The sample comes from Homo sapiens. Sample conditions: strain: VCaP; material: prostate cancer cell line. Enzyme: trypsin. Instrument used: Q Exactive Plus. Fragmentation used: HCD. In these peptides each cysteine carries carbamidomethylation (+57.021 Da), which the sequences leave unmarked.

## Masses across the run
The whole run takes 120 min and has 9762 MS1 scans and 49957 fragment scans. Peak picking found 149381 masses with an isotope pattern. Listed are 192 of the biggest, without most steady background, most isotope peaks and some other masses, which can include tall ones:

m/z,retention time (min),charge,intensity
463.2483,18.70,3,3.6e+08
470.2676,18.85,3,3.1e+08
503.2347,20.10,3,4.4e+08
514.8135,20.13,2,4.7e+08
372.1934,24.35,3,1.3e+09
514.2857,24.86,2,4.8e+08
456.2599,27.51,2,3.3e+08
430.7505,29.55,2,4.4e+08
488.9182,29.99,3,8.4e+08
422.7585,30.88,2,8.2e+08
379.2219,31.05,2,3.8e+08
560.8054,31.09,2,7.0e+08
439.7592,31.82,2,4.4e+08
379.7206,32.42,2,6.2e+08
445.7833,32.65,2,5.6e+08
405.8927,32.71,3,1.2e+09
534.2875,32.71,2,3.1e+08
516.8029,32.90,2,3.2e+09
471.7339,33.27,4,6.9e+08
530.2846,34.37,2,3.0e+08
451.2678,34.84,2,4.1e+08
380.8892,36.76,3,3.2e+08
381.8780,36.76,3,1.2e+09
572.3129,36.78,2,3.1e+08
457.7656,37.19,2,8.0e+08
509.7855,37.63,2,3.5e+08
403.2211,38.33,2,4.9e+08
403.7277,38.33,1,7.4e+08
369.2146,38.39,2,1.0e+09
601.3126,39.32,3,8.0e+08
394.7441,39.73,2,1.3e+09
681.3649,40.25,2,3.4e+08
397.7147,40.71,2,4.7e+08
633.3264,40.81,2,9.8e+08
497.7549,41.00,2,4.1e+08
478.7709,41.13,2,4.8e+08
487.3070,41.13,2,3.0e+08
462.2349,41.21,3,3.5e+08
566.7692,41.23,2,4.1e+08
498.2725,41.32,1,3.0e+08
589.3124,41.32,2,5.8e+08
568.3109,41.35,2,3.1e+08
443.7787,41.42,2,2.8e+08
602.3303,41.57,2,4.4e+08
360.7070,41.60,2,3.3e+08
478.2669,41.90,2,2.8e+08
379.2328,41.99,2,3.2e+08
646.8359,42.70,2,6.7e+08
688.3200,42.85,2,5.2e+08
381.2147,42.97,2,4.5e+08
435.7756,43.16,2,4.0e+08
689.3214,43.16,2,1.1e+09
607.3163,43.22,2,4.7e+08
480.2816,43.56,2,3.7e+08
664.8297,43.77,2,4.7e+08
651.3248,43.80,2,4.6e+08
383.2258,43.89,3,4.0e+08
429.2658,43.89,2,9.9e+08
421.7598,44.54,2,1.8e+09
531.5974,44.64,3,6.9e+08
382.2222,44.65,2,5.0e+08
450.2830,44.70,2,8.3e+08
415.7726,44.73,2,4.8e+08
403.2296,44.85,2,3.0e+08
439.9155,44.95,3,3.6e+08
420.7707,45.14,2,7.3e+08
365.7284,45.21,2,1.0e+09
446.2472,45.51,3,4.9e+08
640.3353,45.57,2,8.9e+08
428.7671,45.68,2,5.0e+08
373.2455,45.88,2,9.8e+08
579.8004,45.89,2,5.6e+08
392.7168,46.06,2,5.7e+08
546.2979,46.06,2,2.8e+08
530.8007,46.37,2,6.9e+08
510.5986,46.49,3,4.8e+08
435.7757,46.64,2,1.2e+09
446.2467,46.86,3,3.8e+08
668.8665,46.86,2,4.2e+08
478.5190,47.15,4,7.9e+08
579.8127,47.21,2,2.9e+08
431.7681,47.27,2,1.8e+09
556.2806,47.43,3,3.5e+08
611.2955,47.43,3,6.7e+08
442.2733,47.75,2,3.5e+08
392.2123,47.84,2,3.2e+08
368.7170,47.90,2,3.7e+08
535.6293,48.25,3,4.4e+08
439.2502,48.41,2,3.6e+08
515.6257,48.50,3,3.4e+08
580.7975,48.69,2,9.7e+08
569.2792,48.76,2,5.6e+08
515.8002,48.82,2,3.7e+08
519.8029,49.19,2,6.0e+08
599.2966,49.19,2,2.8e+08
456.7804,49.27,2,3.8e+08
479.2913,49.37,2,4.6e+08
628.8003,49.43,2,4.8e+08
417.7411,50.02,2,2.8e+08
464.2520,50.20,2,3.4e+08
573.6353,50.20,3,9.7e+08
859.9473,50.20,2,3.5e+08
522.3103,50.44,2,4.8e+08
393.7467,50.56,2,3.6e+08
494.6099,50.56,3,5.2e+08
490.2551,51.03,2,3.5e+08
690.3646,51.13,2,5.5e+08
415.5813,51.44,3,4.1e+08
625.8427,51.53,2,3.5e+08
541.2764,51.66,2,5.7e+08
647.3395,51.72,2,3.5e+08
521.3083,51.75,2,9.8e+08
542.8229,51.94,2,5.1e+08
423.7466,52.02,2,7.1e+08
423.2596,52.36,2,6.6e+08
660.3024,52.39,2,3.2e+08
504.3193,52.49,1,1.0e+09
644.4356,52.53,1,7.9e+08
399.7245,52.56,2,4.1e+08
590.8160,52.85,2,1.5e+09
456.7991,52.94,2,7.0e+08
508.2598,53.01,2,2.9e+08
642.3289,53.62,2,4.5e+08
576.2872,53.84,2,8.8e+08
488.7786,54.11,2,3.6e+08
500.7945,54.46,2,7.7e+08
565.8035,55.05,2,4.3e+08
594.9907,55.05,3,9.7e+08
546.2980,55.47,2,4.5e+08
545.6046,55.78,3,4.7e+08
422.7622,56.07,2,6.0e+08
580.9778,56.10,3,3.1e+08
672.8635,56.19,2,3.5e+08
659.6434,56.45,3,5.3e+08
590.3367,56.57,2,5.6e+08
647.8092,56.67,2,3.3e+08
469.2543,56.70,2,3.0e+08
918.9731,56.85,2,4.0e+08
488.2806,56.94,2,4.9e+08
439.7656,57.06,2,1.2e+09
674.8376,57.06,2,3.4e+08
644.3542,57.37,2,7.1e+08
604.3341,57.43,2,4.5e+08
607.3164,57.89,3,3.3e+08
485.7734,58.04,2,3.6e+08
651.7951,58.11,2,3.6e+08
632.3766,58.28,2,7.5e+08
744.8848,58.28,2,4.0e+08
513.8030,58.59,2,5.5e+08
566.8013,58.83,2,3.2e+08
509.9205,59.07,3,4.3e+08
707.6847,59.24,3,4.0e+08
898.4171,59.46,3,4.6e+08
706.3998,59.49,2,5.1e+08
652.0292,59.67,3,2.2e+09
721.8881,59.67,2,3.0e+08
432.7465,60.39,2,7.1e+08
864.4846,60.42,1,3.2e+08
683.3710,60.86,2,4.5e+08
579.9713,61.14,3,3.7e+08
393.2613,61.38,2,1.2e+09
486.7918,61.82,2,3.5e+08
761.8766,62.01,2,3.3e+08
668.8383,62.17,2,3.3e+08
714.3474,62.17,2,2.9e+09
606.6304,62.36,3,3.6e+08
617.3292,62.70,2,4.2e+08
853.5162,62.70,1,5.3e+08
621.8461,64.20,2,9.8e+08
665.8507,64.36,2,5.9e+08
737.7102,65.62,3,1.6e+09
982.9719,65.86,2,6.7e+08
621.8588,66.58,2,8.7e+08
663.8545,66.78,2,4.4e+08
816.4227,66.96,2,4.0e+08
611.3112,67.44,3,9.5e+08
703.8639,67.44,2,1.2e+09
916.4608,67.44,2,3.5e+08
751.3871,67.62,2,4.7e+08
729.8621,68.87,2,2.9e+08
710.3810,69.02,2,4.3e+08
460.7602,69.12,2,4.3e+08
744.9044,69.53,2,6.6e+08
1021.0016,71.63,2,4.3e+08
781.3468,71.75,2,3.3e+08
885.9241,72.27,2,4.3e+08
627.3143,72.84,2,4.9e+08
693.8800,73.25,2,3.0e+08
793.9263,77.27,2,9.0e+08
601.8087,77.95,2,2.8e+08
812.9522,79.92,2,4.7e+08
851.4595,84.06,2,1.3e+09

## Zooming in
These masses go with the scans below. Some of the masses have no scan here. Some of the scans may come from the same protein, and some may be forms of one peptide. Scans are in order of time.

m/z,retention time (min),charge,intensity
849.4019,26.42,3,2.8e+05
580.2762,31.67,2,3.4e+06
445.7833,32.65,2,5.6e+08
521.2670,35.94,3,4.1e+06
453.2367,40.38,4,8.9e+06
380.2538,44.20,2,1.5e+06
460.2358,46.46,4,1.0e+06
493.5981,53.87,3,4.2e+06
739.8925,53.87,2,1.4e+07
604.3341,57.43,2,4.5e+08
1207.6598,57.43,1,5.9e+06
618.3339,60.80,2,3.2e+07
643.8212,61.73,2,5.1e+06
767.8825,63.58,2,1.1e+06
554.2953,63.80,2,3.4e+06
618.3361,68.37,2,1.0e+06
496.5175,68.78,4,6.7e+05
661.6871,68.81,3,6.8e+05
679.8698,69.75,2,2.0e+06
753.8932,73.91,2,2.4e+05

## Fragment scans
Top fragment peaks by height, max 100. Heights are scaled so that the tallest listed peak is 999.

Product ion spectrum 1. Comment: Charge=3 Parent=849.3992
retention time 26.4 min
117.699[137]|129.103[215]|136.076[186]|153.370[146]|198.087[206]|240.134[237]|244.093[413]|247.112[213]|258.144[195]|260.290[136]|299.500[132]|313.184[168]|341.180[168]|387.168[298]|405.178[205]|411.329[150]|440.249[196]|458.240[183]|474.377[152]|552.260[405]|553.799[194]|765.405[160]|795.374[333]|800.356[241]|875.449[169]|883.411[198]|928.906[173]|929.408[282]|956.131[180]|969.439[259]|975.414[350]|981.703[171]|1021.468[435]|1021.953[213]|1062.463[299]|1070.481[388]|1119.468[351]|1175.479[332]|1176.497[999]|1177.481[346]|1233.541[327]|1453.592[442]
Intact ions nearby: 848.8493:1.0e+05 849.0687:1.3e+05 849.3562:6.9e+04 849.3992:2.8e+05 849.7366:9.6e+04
Putative IDs:
1. GTVM[+15.9949]VGKPSSHSQYTSSGSVSSSGSK as its M+1 isotope, strong
From: Mediator of RNA polymerase II transcription subunit 1 (MED1, Q15648)
Annotated peaks:
ion	m/z
y1-H2O	129.103
imm(Y)	136.076
b3-H2O	240.134
b3	258.144
int KPS	313.184
b4-CH4SO	341.180
b4-H2O	387.168
b4	405.178
b5-CH4SO	440.249
y6	552.260
y9	795.374
y19++	928.906
y19++ iso1	929.408
y11	969.439
y21++	1021.468
y12	1070.481
y13	1233.541

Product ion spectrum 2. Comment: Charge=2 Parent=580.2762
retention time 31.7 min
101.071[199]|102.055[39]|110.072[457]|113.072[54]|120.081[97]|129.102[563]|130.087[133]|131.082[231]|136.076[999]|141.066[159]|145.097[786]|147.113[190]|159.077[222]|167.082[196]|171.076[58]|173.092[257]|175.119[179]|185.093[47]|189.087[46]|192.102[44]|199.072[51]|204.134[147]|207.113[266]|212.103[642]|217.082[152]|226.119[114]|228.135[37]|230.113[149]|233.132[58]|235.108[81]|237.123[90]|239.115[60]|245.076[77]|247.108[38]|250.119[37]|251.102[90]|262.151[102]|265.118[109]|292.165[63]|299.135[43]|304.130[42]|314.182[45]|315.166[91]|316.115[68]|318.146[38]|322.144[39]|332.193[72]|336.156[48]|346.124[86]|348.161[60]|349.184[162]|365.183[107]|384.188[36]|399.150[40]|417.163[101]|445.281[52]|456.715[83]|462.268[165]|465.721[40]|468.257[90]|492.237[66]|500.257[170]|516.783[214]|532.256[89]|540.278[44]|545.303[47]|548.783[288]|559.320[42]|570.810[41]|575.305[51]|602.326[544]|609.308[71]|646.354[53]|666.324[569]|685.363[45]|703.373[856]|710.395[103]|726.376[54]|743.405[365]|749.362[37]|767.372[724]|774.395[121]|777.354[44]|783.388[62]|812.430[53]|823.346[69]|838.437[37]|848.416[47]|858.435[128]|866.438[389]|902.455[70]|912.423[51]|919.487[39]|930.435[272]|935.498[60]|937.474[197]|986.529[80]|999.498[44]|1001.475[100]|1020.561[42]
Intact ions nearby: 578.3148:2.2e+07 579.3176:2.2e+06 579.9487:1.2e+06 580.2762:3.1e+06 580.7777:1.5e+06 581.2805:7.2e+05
Putative IDs:
1. ASAYTGM[+15.9949]LSSR, very strong
From: InaD-like protein (PATJ, Q8NI35)
Annotated peaks:
ion	m/z
a2	131.082
imm(Y)	136.076
b2-H2O	141.066
b2	159.077
y1	175.119
b3-H2O	212.103
b3	230.113
y2	262.151
int GM[+15.9949]L	318.146
int AYT	336.156
int M[+15.9949]LS	348.161
y3	349.184
y7++	384.188
y8-H2O++	456.715
y4	462.268
y8++	465.721
y9-H2O++	492.237
y5-CH4SO	545.303
y6-CH4SO	602.326
y5	609.308
y6	666.324
y7-CH4SO	703.373
y7-H2O	749.362
y7	767.372
y8-CH4SO	866.438
y8-H2O	912.423
y8	930.435
y9-CH4SO	937.474
y9	1001.475

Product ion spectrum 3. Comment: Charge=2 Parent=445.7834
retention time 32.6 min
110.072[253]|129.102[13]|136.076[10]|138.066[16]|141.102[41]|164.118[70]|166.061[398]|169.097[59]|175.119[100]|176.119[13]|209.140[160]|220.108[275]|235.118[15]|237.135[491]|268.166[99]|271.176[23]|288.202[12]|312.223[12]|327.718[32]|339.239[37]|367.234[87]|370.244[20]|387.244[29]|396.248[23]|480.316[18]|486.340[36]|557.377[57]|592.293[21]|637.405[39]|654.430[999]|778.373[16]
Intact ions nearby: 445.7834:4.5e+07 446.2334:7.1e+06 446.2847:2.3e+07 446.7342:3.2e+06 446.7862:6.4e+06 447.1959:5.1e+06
Putative IDs:
1. VHPAVVIR, very strong
From: Large ribosomal subunit protein uL14 (RPL23, P62829)
Annotated peaks:
ion	m/z
imm(H)	110.072
int PA-CO	141.102
int PA	169.097
y1	175.119
a2	209.140
int HP	235.118
b2	237.135
int PAV	268.166
y2-NH3	271.176
y2	288.202
y6++	327.718
int PAVV	367.234
y3-NH3	370.244
y7++	396.248
int PAVVI	480.316
y4	486.340
y5	557.377
y6-NH3	637.405
y6	654.430

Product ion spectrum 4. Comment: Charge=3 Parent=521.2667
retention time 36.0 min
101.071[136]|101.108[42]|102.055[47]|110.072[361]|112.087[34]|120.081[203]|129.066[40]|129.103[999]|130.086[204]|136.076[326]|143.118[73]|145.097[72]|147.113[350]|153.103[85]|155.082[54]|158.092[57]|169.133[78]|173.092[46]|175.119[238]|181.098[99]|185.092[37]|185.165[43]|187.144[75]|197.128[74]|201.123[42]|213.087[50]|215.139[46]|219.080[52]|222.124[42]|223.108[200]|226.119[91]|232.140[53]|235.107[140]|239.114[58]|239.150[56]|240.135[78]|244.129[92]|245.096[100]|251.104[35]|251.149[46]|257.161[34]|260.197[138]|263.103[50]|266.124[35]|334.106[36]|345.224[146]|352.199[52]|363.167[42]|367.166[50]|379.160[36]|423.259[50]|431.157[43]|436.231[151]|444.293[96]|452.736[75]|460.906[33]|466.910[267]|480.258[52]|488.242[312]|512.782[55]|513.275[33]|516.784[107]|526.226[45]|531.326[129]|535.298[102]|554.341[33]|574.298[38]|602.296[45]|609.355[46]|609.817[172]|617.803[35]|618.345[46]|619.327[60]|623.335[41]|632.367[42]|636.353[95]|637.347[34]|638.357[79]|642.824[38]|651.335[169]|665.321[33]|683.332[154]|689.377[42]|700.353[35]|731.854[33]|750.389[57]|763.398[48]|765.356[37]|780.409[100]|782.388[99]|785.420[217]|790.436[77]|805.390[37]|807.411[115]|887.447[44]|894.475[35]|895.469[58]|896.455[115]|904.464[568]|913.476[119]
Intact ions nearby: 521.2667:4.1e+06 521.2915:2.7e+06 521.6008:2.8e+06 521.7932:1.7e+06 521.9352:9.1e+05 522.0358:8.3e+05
Putative IDs:
1. VPM[+15.9949]ADKPGNTVNFR, very strong
From: Eukaryotic translation initiation factor 4 gamma 3 (EIF4G3, O43432)
Annotated peaks:
ion	m/z
imm(K)	101.108
imm(R-NH3)	112.087
imm(F)	120.081
y1-NH3	158.092
a2	169.133
y1	175.119
b2	197.128
int M[+15.9949]AD	334.106
int PM[+15.9949]AD	431.157
y3	436.231
y8++	452.736
y13+++	488.242
y9++	516.784
y4	535.298
y10++	574.298
y11++	609.817
y5-NH3	619.327
y5	636.353
y12-CH4SO++	651.335
y12++	683.332
y13++	731.854
y6	750.389
y7	807.411
y8	904.464

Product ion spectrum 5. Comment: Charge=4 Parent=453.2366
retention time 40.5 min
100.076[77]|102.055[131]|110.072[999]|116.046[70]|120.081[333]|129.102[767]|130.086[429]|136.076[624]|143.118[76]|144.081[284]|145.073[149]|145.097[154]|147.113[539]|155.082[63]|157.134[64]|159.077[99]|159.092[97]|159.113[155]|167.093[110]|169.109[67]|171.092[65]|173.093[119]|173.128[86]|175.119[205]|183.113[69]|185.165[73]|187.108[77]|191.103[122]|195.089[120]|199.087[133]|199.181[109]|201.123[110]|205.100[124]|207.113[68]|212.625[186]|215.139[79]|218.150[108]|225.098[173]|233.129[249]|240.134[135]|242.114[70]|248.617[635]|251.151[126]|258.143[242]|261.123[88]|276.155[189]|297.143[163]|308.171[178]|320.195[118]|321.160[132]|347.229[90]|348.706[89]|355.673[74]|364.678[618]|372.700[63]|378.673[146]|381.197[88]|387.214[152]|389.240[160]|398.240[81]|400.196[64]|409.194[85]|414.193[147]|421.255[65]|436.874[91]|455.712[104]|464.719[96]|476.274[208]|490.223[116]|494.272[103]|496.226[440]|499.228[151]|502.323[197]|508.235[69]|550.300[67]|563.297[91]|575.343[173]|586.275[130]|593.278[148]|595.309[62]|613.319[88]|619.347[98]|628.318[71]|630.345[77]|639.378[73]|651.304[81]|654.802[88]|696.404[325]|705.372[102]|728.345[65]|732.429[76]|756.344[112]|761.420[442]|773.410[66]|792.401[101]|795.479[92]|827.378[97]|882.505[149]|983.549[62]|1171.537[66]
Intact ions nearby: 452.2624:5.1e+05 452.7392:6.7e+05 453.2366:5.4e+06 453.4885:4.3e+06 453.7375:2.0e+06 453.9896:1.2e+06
Putative IDs:
1. SHRDPYATSVGHLIEK, very strong
From: TOM1-like protein 1 (TOM1L1, O75674)
Annotated peaks:
ion	m/z
imm(E)	102.055
imm(H)	110.072
y1-H2O	129.102
y1-NH3	130.086
imm(Y)	136.076
int AT-CO	145.097
y1	147.113
int AT-H2O	155.082
int SV-CO	159.113
int GH-CO	167.093
int AT	173.093
int SV	187.108
b3++	191.103
int GH	195.089
b2	225.098
int PY-CO	233.129
b4++	248.617
int HL	251.151
y2-H2O	258.143
int PY	261.123
y2	276.155
b5++	297.143
int GHL	308.171
y5++	320.195
y6++	348.706
b6++	378.673
b3	381.197
y3	389.240
y7++	398.240
int HRD	409.194
b7++	414.193
int GHLI	421.255
b12+++	436.874
b8-H2O++	455.712
b8++	464.719
b4	496.226
b9-H2O++	499.228
y4	502.323
b9++	508.235
b11++	586.275
b5	593.278
y5	639.378
b12++	654.802
y6	696.404
a6	728.345
b6	756.344
y7	795.479
b7	827.378
y8	882.505
y9	983.549

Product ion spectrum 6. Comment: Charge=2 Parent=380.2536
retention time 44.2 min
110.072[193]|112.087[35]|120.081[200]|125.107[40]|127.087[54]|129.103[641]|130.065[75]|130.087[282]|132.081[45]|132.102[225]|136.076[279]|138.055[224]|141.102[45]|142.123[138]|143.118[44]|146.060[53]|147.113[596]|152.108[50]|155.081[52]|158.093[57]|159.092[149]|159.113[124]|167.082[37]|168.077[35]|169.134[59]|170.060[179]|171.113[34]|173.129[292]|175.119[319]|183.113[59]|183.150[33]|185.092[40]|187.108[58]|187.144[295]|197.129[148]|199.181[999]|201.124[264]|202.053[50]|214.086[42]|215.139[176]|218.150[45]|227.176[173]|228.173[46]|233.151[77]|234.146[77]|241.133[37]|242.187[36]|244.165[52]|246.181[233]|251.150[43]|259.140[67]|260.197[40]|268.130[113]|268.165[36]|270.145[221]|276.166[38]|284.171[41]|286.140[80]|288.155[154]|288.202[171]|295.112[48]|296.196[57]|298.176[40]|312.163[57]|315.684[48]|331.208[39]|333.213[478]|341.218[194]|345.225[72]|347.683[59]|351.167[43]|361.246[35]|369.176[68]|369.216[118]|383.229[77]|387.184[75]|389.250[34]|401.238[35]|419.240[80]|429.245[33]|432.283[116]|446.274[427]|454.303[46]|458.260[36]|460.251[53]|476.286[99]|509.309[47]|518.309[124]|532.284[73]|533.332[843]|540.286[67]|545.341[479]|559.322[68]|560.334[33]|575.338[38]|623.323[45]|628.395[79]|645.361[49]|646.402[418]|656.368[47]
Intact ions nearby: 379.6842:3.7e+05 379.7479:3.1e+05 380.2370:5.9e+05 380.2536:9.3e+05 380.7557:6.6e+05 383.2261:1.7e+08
Putative IDs:
1. IITVSVK, strong
From: Eukaryotic translation initiation factor 4 gamma 3 (EIF4G3, O43432)
Annotated peaks:
ion	m/z
y1-H2O	129.103
y1-NH3	130.087
y1	147.113
a2	199.181
b2	227.176
y2-H2O	228.173
y2	246.181
int TVS-H2O	270.145
int TVS	288.155
y3	333.213
int ITVS	401.238
y4	432.283
y5	533.332

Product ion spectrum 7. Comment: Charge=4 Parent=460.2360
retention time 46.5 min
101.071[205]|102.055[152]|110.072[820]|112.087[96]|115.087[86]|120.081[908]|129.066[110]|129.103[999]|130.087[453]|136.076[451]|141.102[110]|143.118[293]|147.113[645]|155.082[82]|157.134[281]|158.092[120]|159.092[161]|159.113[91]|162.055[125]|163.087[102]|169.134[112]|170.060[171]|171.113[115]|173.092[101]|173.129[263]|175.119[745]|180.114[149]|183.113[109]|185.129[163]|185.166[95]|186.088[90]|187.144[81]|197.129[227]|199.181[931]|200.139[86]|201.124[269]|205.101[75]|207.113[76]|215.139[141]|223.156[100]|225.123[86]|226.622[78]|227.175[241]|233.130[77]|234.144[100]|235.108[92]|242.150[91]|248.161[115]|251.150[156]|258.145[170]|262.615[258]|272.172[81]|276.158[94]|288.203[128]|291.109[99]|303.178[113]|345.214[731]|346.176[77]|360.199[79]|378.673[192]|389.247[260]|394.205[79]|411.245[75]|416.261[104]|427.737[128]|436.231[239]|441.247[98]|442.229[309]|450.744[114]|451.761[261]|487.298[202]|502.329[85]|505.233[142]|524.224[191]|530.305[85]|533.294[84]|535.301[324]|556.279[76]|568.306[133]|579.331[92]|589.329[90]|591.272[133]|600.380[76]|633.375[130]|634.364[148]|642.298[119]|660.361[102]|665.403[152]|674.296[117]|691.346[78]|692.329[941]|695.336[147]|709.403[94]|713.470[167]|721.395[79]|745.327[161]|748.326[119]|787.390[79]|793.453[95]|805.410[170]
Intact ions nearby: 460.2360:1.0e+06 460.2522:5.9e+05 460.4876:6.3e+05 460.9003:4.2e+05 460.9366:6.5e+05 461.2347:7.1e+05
Putative IDs:
1. [+27.9949]-SHRDPYATSVGHLIEK, very weak
From: TOM1-like protein 1 (TOM1L1, O75674), if the peptide is right
Annotated peaks:
ion	m/z
imm(E)	102.055
imm(H)	110.072
imm(R-NH3)	112.087
y1-H2O	129.103
y1-NH3	130.087
imm(Y)	136.076
y1	147.113
b3++	205.101
y2-H2O	258.145
b4++	262.615
y2	276.158
y3	389.247
y4	502.329
b4	524.224
b11-H2O++	591.272

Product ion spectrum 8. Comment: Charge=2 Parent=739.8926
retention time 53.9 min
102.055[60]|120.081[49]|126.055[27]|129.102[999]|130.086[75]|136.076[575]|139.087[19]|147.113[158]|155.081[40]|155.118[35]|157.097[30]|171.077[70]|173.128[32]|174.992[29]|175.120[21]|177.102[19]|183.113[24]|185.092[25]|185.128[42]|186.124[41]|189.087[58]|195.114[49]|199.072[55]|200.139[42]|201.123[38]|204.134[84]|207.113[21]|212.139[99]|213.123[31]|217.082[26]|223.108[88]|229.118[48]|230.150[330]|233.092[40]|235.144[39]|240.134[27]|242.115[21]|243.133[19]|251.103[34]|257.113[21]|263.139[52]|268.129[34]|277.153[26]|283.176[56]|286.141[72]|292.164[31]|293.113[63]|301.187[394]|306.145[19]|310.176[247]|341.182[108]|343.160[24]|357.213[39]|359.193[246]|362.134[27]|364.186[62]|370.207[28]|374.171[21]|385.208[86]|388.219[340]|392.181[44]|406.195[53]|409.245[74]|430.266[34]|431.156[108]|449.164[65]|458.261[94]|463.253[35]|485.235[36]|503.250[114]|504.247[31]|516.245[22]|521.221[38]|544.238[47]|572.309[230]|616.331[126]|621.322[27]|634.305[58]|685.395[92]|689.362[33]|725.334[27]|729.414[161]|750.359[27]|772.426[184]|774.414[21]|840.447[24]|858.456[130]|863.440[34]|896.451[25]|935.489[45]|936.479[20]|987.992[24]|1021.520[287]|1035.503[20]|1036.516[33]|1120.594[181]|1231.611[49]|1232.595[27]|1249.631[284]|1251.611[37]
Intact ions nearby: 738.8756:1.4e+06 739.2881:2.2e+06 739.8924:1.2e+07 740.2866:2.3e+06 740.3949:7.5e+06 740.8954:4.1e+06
Putative IDs:
1. TKEVYELLDSPGK, very strong
From: Bifunctional phosphoribosylaminoimidazole carboxylase/phosphoribosylaminoimidazole succinocarboxamide synthetase (PAICS, P22234)
Annotated peaks:
ion	m/z
imm(E)	102.055
y1-H2O	129.102
y1-NH3	130.086
imm(Y)	136.076
y1	147.113
int PG	155.081
int SP-CO	157.097
int SP	185.092
y2-H2O	186.124
int EV-CO	201.123
y2	204.134
b2-H2O	212.139
b2-NH3	213.123
int EV	229.118
b2	230.150
int VY-CO	235.144
int SPG	242.115
int EL	243.133
int VY	263.139
y3-H2O	283.176
int YE	293.113
y3	301.187
b3-H2O	341.182
int KEV	357.213
b3	359.193
y4-H2O	370.207
int EVY-H2O	374.171
y4	388.219
int EVY	392.181
int YEL	406.195
a4	430.266
b4	458.261
y5-H2O	485.235
y5	503.250
int EVYE	521.221
y6	616.331
b5	621.322
y12++	689.362
y7	729.414
y8-H2O	840.447
y8	858.456
y9	1021.520
y10	1120.594
y11-H2O	1231.611
y11-NH3	1232.595
y11	1249.631

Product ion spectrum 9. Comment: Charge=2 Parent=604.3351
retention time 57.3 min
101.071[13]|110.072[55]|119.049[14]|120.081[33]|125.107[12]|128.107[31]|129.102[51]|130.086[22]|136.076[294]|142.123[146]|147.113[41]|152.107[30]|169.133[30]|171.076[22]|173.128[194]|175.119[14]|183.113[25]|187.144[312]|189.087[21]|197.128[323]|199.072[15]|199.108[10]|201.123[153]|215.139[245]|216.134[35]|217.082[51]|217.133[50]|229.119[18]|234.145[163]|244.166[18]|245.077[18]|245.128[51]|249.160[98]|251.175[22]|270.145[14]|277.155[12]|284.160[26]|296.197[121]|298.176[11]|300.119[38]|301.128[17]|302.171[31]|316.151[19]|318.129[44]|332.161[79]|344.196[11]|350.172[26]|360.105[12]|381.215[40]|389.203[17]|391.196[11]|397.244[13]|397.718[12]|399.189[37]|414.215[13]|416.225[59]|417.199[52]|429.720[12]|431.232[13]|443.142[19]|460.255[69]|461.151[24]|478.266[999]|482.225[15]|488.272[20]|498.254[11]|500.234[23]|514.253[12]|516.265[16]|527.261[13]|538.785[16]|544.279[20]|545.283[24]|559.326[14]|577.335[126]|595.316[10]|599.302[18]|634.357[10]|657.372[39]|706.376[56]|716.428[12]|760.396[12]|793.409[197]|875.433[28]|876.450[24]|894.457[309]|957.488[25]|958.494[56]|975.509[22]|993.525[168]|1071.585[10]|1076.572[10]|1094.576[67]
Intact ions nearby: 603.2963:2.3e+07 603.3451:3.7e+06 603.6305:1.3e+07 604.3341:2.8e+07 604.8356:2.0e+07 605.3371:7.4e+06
Putative IDs:
1. ITVTSEVPFSK, very strong
From: Large ribosomal subunit protein eL22 (RPL22, P35268)
Annotated peaks:
ion	m/z
imm(F)	120.081
y1-H2O	129.102
y1-NH3	130.086
y1	147.113
int TS-H2O	171.076
int TV-CO	173.128
int TV-H2O	183.113
a2	187.144
int TS	189.087
b2-H2O	197.128
int SE-H2O	199.072
int TV	201.123
b2	215.139
y2-H2O	216.134
int SE	217.082
int PF-CO	217.133
int EV	229.119
y2	234.145
int PF	245.128
int TVT-H2O	284.160
b3-H2O	296.197
int TSE-H2O	300.119
int TVT	302.171
int SEV	316.151
int TSE	318.129
int PFS	332.161
int VPF	344.196
y3	381.215
int TVTS	389.203
b4-H2O	397.244
int VTSE	417.199
int VPFS	431.232
y4-H2O	460.255
y4	478.266
y10-H2O++	538.785
y5-H2O	559.326
y5	577.335
y6	706.376
y7	793.409
y8-H2O	876.450
y8	894.457
y9-H2O	975.509
y9	993.525
y10-H2O	1076.572
y10	1094.576

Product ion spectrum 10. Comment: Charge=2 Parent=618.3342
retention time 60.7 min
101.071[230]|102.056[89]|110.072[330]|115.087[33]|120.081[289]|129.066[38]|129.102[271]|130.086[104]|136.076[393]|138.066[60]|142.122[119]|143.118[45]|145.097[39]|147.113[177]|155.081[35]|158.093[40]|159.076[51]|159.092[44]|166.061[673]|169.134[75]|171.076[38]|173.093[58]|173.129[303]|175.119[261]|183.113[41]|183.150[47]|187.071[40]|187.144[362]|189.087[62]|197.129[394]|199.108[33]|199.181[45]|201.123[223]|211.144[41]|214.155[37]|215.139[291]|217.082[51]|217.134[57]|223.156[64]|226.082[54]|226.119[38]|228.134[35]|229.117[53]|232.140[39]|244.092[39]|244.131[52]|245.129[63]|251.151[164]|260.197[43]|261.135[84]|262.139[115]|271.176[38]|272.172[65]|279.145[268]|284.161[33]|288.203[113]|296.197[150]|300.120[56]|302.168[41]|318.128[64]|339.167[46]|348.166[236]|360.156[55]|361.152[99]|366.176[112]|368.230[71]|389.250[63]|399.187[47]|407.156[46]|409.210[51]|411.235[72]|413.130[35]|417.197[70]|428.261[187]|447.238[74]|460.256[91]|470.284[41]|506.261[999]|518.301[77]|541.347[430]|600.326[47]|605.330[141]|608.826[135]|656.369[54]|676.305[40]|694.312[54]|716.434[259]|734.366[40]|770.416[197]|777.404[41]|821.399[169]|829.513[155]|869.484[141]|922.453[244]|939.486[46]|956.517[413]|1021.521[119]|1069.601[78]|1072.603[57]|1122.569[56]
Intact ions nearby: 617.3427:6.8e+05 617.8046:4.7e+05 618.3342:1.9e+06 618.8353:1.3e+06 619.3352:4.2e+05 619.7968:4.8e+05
Relative to scan 9, this peptide measures about 28.00 Da heavier. The peaks in common include that scan's b2 and y1. Moved by the same mass: scan 9's y2 to 262.139, y3 to 409.210, y4 to 506.261, y5 to 605.330, y6 to 734.366.
Putative IDs:
1. ITVTSEVPFS[+27.9949]K, strong
From: Large ribosomal subunit protein eL22 (RPL22, P35268)
Annotated peaks:
ion	m/z
imm(E)	102.056
imm(F)	120.081
y1-H2O	129.102
y1-NH3	130.086
y1	147.113
a2	187.144
b2-H2O	197.129
b2	215.139
y2-H2O	244.131
y2	262.139
b3-H2O	296.197
int TSE-H2O	300.120
int TSE	318.128
int PFS[+27.9949]	360.156
y3	409.210
int VTSE	417.197
y4	506.261
y5	605.330
y6	734.366
y7	821.399
y8	922.453
b9-H2O	956.517
y9	1021.521
y10	1122.569

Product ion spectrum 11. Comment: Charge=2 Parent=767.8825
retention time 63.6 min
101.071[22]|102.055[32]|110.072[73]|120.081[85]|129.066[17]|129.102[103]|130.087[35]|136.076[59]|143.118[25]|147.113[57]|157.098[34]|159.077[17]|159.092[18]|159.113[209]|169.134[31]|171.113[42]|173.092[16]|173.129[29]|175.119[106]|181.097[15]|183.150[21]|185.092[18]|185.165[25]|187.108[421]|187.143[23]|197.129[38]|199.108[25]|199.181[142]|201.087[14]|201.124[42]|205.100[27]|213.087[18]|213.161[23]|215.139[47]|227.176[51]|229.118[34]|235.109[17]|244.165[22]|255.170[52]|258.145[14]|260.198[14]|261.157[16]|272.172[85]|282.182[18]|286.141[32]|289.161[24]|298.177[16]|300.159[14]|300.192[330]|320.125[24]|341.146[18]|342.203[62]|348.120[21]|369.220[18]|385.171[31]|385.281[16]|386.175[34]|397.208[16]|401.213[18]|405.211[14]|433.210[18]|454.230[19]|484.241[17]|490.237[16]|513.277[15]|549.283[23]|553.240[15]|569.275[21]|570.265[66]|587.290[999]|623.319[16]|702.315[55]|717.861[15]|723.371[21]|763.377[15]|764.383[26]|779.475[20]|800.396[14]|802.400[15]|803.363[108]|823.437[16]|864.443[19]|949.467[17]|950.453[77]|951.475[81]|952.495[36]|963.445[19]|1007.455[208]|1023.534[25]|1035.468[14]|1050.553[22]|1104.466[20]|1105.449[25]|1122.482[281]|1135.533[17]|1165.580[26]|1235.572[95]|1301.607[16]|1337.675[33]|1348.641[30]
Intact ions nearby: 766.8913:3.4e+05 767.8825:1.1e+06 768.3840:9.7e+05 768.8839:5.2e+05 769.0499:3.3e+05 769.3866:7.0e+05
Putative IDs:
1. SVLIDGFTDPSNNR, very strong
From: Mothers against decapentaplegic homolog 9 (SMAD9, O15198)
Annotated peaks:
ion	m/z
imm(F)	120.081
int PS-CO	157.098
a2	159.113
y1	175.119
int PS	185.092
int VL-CO	185.165
b2	187.108
int LI-CO	199.181
int ID-CO	201.124
int DP	213.087
int VL	213.161
int LI	227.176
int ID	229.118
b3-H2O	282.182
int IDG	286.141
y2	289.161
b3	300.192
int DGF	320.125
int LID	342.203
y3-NH3	386.175
int IDGF	433.210
y4	490.237
y5-H2O	569.275
y5-NH3	570.265
y5	587.290
y6	702.315
y7	803.363
y9	1007.455
y10-H2O	1104.466
y10-NH3	1105.449
y10	1122.482
y11	1235.572
y12	1348.641

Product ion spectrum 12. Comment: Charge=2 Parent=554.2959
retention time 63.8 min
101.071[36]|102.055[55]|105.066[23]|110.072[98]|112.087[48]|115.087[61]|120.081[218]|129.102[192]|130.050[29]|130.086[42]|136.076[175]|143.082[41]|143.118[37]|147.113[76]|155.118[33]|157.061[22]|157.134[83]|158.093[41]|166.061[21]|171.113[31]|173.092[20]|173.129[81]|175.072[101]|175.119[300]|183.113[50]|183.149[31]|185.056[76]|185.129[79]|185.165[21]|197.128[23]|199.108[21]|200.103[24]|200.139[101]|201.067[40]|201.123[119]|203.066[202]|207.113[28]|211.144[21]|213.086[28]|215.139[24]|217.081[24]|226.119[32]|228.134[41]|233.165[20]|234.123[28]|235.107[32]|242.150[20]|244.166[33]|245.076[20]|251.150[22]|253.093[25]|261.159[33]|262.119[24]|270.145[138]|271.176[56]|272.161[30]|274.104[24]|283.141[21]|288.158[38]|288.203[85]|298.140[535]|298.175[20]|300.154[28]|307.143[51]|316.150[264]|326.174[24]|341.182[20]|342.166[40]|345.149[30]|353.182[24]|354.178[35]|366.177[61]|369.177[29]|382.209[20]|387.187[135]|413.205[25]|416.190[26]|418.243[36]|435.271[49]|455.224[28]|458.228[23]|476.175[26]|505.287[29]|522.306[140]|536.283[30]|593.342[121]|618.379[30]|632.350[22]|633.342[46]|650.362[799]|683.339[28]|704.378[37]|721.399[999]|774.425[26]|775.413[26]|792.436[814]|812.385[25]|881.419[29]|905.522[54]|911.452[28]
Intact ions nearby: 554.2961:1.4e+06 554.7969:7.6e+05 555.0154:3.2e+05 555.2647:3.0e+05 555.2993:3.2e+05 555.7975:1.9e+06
Putative IDs:
1. DSLAAGASFLR, very strong
From: Low-density lipoprotein receptor-related protein 11 (LRP11, Q86VZ4)
Annotated peaks:
ion	m/z
imm(R-NH3)	112.087
int AA-CO	115.087
imm(F)	120.081
int AA	143.082
int LA-CO	157.134
y1-NH3	158.093
int SL-CO	173.129
a2	175.072
y1	175.119
int SL-H2O	183.113
b2-H2O	185.056
int LA	185.129
int AAG	200.103
int SL	201.123
b2	203.066
int SF-CO	207.113
int FL-CO	233.165
int SF	235.107
int FL	261.159
y2-NH3	271.176
int SLA	272.161
a3	288.158
y2	288.203
b3-H2O	298.140
b3	316.150
b4-H2O	369.177
b4	387.187
y3-NH3	418.243
y3	435.271
b5	458.228
y4	522.306
y5	593.342
y6-H2O	632.350
y6-NH3	633.342
y6	650.362
y7-NH3	704.378
y7	721.399
y8-H2O	774.425
y8-NH3	775.413
y8	792.436
y9	905.522

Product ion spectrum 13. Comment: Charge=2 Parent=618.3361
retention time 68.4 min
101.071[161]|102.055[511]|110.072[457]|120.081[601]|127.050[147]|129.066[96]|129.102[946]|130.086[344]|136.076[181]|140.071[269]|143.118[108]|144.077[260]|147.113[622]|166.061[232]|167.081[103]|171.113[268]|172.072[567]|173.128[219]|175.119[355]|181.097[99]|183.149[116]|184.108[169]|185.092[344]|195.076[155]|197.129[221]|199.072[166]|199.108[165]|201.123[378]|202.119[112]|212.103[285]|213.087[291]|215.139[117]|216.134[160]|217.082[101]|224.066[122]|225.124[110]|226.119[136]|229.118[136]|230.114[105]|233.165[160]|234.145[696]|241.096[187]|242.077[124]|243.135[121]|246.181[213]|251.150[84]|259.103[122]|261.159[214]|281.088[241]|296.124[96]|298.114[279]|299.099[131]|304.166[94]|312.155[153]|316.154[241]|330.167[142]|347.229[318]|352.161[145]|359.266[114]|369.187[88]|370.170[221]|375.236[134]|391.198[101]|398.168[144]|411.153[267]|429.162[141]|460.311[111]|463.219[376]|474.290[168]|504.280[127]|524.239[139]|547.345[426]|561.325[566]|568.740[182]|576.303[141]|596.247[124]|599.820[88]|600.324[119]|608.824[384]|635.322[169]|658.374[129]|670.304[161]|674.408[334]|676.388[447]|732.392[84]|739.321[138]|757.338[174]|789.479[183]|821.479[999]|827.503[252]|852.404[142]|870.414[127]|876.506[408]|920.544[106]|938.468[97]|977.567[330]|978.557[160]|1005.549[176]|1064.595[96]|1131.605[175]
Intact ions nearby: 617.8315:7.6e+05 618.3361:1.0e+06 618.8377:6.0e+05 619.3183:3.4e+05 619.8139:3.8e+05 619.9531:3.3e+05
Putative IDs:
1. NGSGVFISDIVK, very strong
From: InaD-like protein (PATJ, Q8NI35)
Annotated peaks:
ion	m/z
imm(F)	120.081
y1-H2O	129.102
y1-NH3	130.086
a2	144.077
y1	147.113
b2	172.072
b3-H2O	241.096
b3-NH3	242.077
y2	246.181
b3	259.103
b4-H2O	298.114
b4-NH3	299.099
int GVF	304.166
y3	359.266
int SGVF	391.198
b5-NH3	398.168
int FISD	463.219
y4	474.290
y5	561.325
y6	674.408
y7	821.479
y8	920.544
y9	977.567
y10	1064.595

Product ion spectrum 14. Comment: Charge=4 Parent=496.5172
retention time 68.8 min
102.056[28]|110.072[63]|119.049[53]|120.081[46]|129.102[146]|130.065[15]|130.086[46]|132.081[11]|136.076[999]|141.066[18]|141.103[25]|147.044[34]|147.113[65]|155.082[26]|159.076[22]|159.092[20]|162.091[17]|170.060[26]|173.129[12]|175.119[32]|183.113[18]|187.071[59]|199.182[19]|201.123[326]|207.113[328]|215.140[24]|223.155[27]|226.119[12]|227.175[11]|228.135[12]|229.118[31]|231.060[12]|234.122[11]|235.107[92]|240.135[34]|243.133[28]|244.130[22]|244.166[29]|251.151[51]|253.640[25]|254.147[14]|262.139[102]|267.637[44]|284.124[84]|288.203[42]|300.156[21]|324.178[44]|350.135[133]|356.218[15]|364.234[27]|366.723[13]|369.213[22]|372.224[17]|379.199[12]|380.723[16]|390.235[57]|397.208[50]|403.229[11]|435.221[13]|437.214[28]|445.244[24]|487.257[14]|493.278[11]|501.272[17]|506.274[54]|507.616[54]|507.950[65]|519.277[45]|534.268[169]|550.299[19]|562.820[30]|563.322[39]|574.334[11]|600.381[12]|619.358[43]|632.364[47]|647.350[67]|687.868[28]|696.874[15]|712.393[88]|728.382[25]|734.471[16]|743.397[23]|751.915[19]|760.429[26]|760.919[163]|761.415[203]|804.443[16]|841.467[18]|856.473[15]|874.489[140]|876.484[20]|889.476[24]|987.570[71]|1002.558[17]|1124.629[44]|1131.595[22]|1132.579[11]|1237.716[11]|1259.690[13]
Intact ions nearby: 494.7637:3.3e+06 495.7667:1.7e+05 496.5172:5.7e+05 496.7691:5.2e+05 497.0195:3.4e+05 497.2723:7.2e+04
Putative IDs:
1. YADLPGELHIIELEKDK, very strong
From: InaD-like protein (PATJ, Q8NI35)
Annotated peaks:
ion	m/z
imm(E)	102.056
imm(H)	110.072
y1-H2O	129.102
y1-NH3	130.086
imm(Y)	136.076
y1	147.113
int PG	155.082
int AD-CO	159.076
int AD	187.071
int II-CO	199.182
int DL-CO	201.123
a2	207.113
int EL-CO	215.140
int LH-CO	223.155
int II	227.175
int DL	229.118
b2	235.107
int EL	243.133
y2-H2O	244.130
int LH	251.151
y2	262.139
int PGE	284.124
int ADL	300.156
b3	350.135
int IIE	356.218
int LHI	364.234
y3-H2O	372.224
y3	390.235
int ADLP	397.208
int GELH	437.214
int ELHI	493.278
y4-H2O	501.272
y13+++	507.616
y13+++ iso1	507.950
y4	519.277
int PGELH	534.268
y9++	562.820
y9++ iso1	563.322
y10++	619.358
y5	632.364
int PGELHI	647.350
y12++	712.393
y6-H2O	743.397
y13-H2O++	751.915
y13++	760.919
y13++ iso1	761.415
y7-H2O	856.473
y7	874.489
y8	987.570
y9	1124.629
y10	1237.716

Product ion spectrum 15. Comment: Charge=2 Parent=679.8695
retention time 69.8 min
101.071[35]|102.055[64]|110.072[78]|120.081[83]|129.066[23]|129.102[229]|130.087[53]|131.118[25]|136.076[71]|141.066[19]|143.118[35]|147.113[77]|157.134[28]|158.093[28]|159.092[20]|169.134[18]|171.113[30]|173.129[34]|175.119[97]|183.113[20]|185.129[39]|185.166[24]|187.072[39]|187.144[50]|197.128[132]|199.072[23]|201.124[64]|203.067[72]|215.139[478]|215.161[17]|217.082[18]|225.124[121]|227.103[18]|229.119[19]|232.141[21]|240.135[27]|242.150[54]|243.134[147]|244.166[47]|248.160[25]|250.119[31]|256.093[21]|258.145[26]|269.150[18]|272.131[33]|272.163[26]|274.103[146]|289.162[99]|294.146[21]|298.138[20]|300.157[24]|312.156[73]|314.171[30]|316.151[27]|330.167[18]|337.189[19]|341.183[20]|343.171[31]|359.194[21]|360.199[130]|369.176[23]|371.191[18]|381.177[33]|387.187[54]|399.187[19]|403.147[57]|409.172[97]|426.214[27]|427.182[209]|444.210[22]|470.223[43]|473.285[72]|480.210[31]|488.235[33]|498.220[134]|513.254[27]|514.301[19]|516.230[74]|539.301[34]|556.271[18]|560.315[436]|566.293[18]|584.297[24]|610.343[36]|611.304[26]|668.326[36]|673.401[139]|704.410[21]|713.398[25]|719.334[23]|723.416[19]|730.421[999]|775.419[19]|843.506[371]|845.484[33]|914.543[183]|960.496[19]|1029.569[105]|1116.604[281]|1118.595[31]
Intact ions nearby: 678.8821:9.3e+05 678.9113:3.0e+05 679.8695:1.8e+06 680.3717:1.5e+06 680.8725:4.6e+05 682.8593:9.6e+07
Putative IDs:
1. ELSDALGISIAGGR, very strong
From: InaD-like protein (PATJ, Q8NI35)
Annotated peaks:
ion	m/z
int AG-CO	101.071
a1	102.055
int AG	129.066
int LG-CO	143.118
int AL-CO	157.134
y1-NH3	158.093
int LG	171.113
int LS-CO	173.129
y1	175.119
int LS-H2O	183.113
int AL	185.129
int DA	187.072
int LS	201.124
int SD	203.067
a2	215.139
b2-H2O	225.124
y2	232.141
int GIS-H2O	240.135
int ALG	242.150
b2	243.134
int SDA-H2O	256.093
int GIS	258.145
int SIA	272.163
int SDA	274.103
y3	289.162
int LSD-H2O	298.138
int DAL	300.157
b3-H2O	312.156
int LSD	316.151
b3	330.167
y4-NH3	343.171
y4	360.199
int LSDA	387.187
b4-H2O	427.182
y5	473.285
a5	488.235
b5-H2O	498.220
b5	516.230
y6	560.315
b6-H2O	611.304
b7-H2O	668.326
y7	673.401
y8-NH3	713.398
y8	730.421
y9	843.506
y10	914.543
y11	1029.569
y12	1116.604

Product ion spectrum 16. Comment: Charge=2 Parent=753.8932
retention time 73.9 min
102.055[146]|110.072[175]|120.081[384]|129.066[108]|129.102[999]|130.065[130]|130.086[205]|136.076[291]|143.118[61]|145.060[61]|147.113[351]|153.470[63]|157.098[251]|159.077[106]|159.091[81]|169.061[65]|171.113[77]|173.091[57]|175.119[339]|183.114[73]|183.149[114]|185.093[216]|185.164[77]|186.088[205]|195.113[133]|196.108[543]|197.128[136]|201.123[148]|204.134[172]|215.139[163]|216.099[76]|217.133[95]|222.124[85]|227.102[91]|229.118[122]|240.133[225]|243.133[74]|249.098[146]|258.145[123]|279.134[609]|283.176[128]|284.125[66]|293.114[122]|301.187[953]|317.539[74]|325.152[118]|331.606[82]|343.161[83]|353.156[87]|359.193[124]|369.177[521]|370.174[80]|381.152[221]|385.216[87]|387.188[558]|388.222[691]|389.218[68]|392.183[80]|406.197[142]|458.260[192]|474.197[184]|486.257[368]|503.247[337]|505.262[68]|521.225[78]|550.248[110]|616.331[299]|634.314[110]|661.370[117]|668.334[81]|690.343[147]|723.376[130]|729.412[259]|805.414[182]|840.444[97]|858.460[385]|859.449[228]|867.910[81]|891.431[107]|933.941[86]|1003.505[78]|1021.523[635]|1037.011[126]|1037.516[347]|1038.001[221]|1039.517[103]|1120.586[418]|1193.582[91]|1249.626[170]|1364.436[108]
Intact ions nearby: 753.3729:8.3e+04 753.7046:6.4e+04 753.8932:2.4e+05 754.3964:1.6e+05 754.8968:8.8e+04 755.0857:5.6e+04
Compared with scan 8, this peptide measures about 28.00 Da heavier. Recurring here: scan 8's y4, y5, y6, y7, y8, y9, y10 and y11. Moved by the same mass: scan 8's b2 to 258.145, b3 to 387.188, b4 to 486.257.
Putative IDs:
1. [+27.9949]-TKEVYELLDSPGK, strong
From: Bifunctional phosphoribosylaminoimidazole carboxylase/phosphoribosylaminoimidazole succinocarboxamide synthetase (PAICS, P22234)
Annotated peaks:
ion	m/z
a1	102.055
y1-H2O	129.102
y1-NH3	130.086
imm(Y)	136.076
y1	147.113
int SP-CO	157.098
int SP	185.093
int EV-CO	201.123
y2	204.134
int EL-CO	215.139
int EV	229.118
b2-H2O	240.133
int EL	243.133
b2	258.145
y3-H2O	283.176
int YE	293.114
y3	301.187
a3	359.193
b3-H2O	369.177
b3	387.188
y4	388.222
int EVY	392.183
int YEL	406.197
a4	458.260
b4	486.257
y5	503.247
int EVYE	521.225
y6	616.331
y7	729.412
y8-H2O	840.444
y8	858.460
y9-H2O	1003.505
y9	1021.523
y10	1120.586
y11	1249.626

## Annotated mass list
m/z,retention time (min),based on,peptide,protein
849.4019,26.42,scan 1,GTVM[+15.9949]VGKPSSHSQYTSSGSVSSSGSK as its M+1 isotope,MED1
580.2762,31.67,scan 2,ASAYTGM[+15.9949]LSSR,PATJ
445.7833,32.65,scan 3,VHPAVVIR,RPL23
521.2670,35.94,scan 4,VPM[+15.9949]ADKPGNTVNFR,EIF4G3
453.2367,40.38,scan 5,SHRDPYATSVGHLIEK,TOM1L1
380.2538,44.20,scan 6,IITVSVK,EIF4G3
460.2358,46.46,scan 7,[+27.9949]-SHRDPYATSVGHLIEK (only a guess),"TOM1L1, if the peptide is right"
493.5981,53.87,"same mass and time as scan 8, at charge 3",TKEVYELLDSPGK,PAICS
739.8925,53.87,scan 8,TKEVYELLDSPGK,PAICS
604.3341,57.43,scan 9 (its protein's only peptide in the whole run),ITVTSEVPFSK,RPL22 (rests on one peptide)
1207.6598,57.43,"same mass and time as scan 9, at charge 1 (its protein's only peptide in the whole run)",ITVTSEVPFSK,RPL22 (rests on one peptide)
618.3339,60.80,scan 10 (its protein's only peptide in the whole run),ITVTSEVPFS[+27.9949]K,RPL22 (rests on one peptide)
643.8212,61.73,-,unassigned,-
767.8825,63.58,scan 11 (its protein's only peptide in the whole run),SVLIDGFTDPSNNR,SMAD9 (rests on one peptide)
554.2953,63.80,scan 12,DSLAAGASFLR,LRP11
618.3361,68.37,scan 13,NGSGVFISDIVK,PATJ
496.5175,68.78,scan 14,YADLPGELHIIELEKDK,PATJ
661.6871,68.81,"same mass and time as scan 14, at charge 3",YADLPGELHIIELEKDK,PATJ
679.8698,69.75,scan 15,ELSDALGISIAGGR,PATJ
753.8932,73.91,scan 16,[+27.9949]-TKEVYELLDSPGK,PAICS

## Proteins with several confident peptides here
- Scans 2, 13, 14 and 15: 4 peptides of InaD-like protein (PATJ, Q8NI35). These scans cover residues 1028-1038, 1230-1246, 1553-1564 and 1682-1695 of its 1801 residues.
- Scans 4 and 6: 2 peptides of Eukaryotic translation initiation factor 4 gamma 3 (EIF4G3, O43432). These scans cover residues 715-721 and 821-834 of its 1585 residues.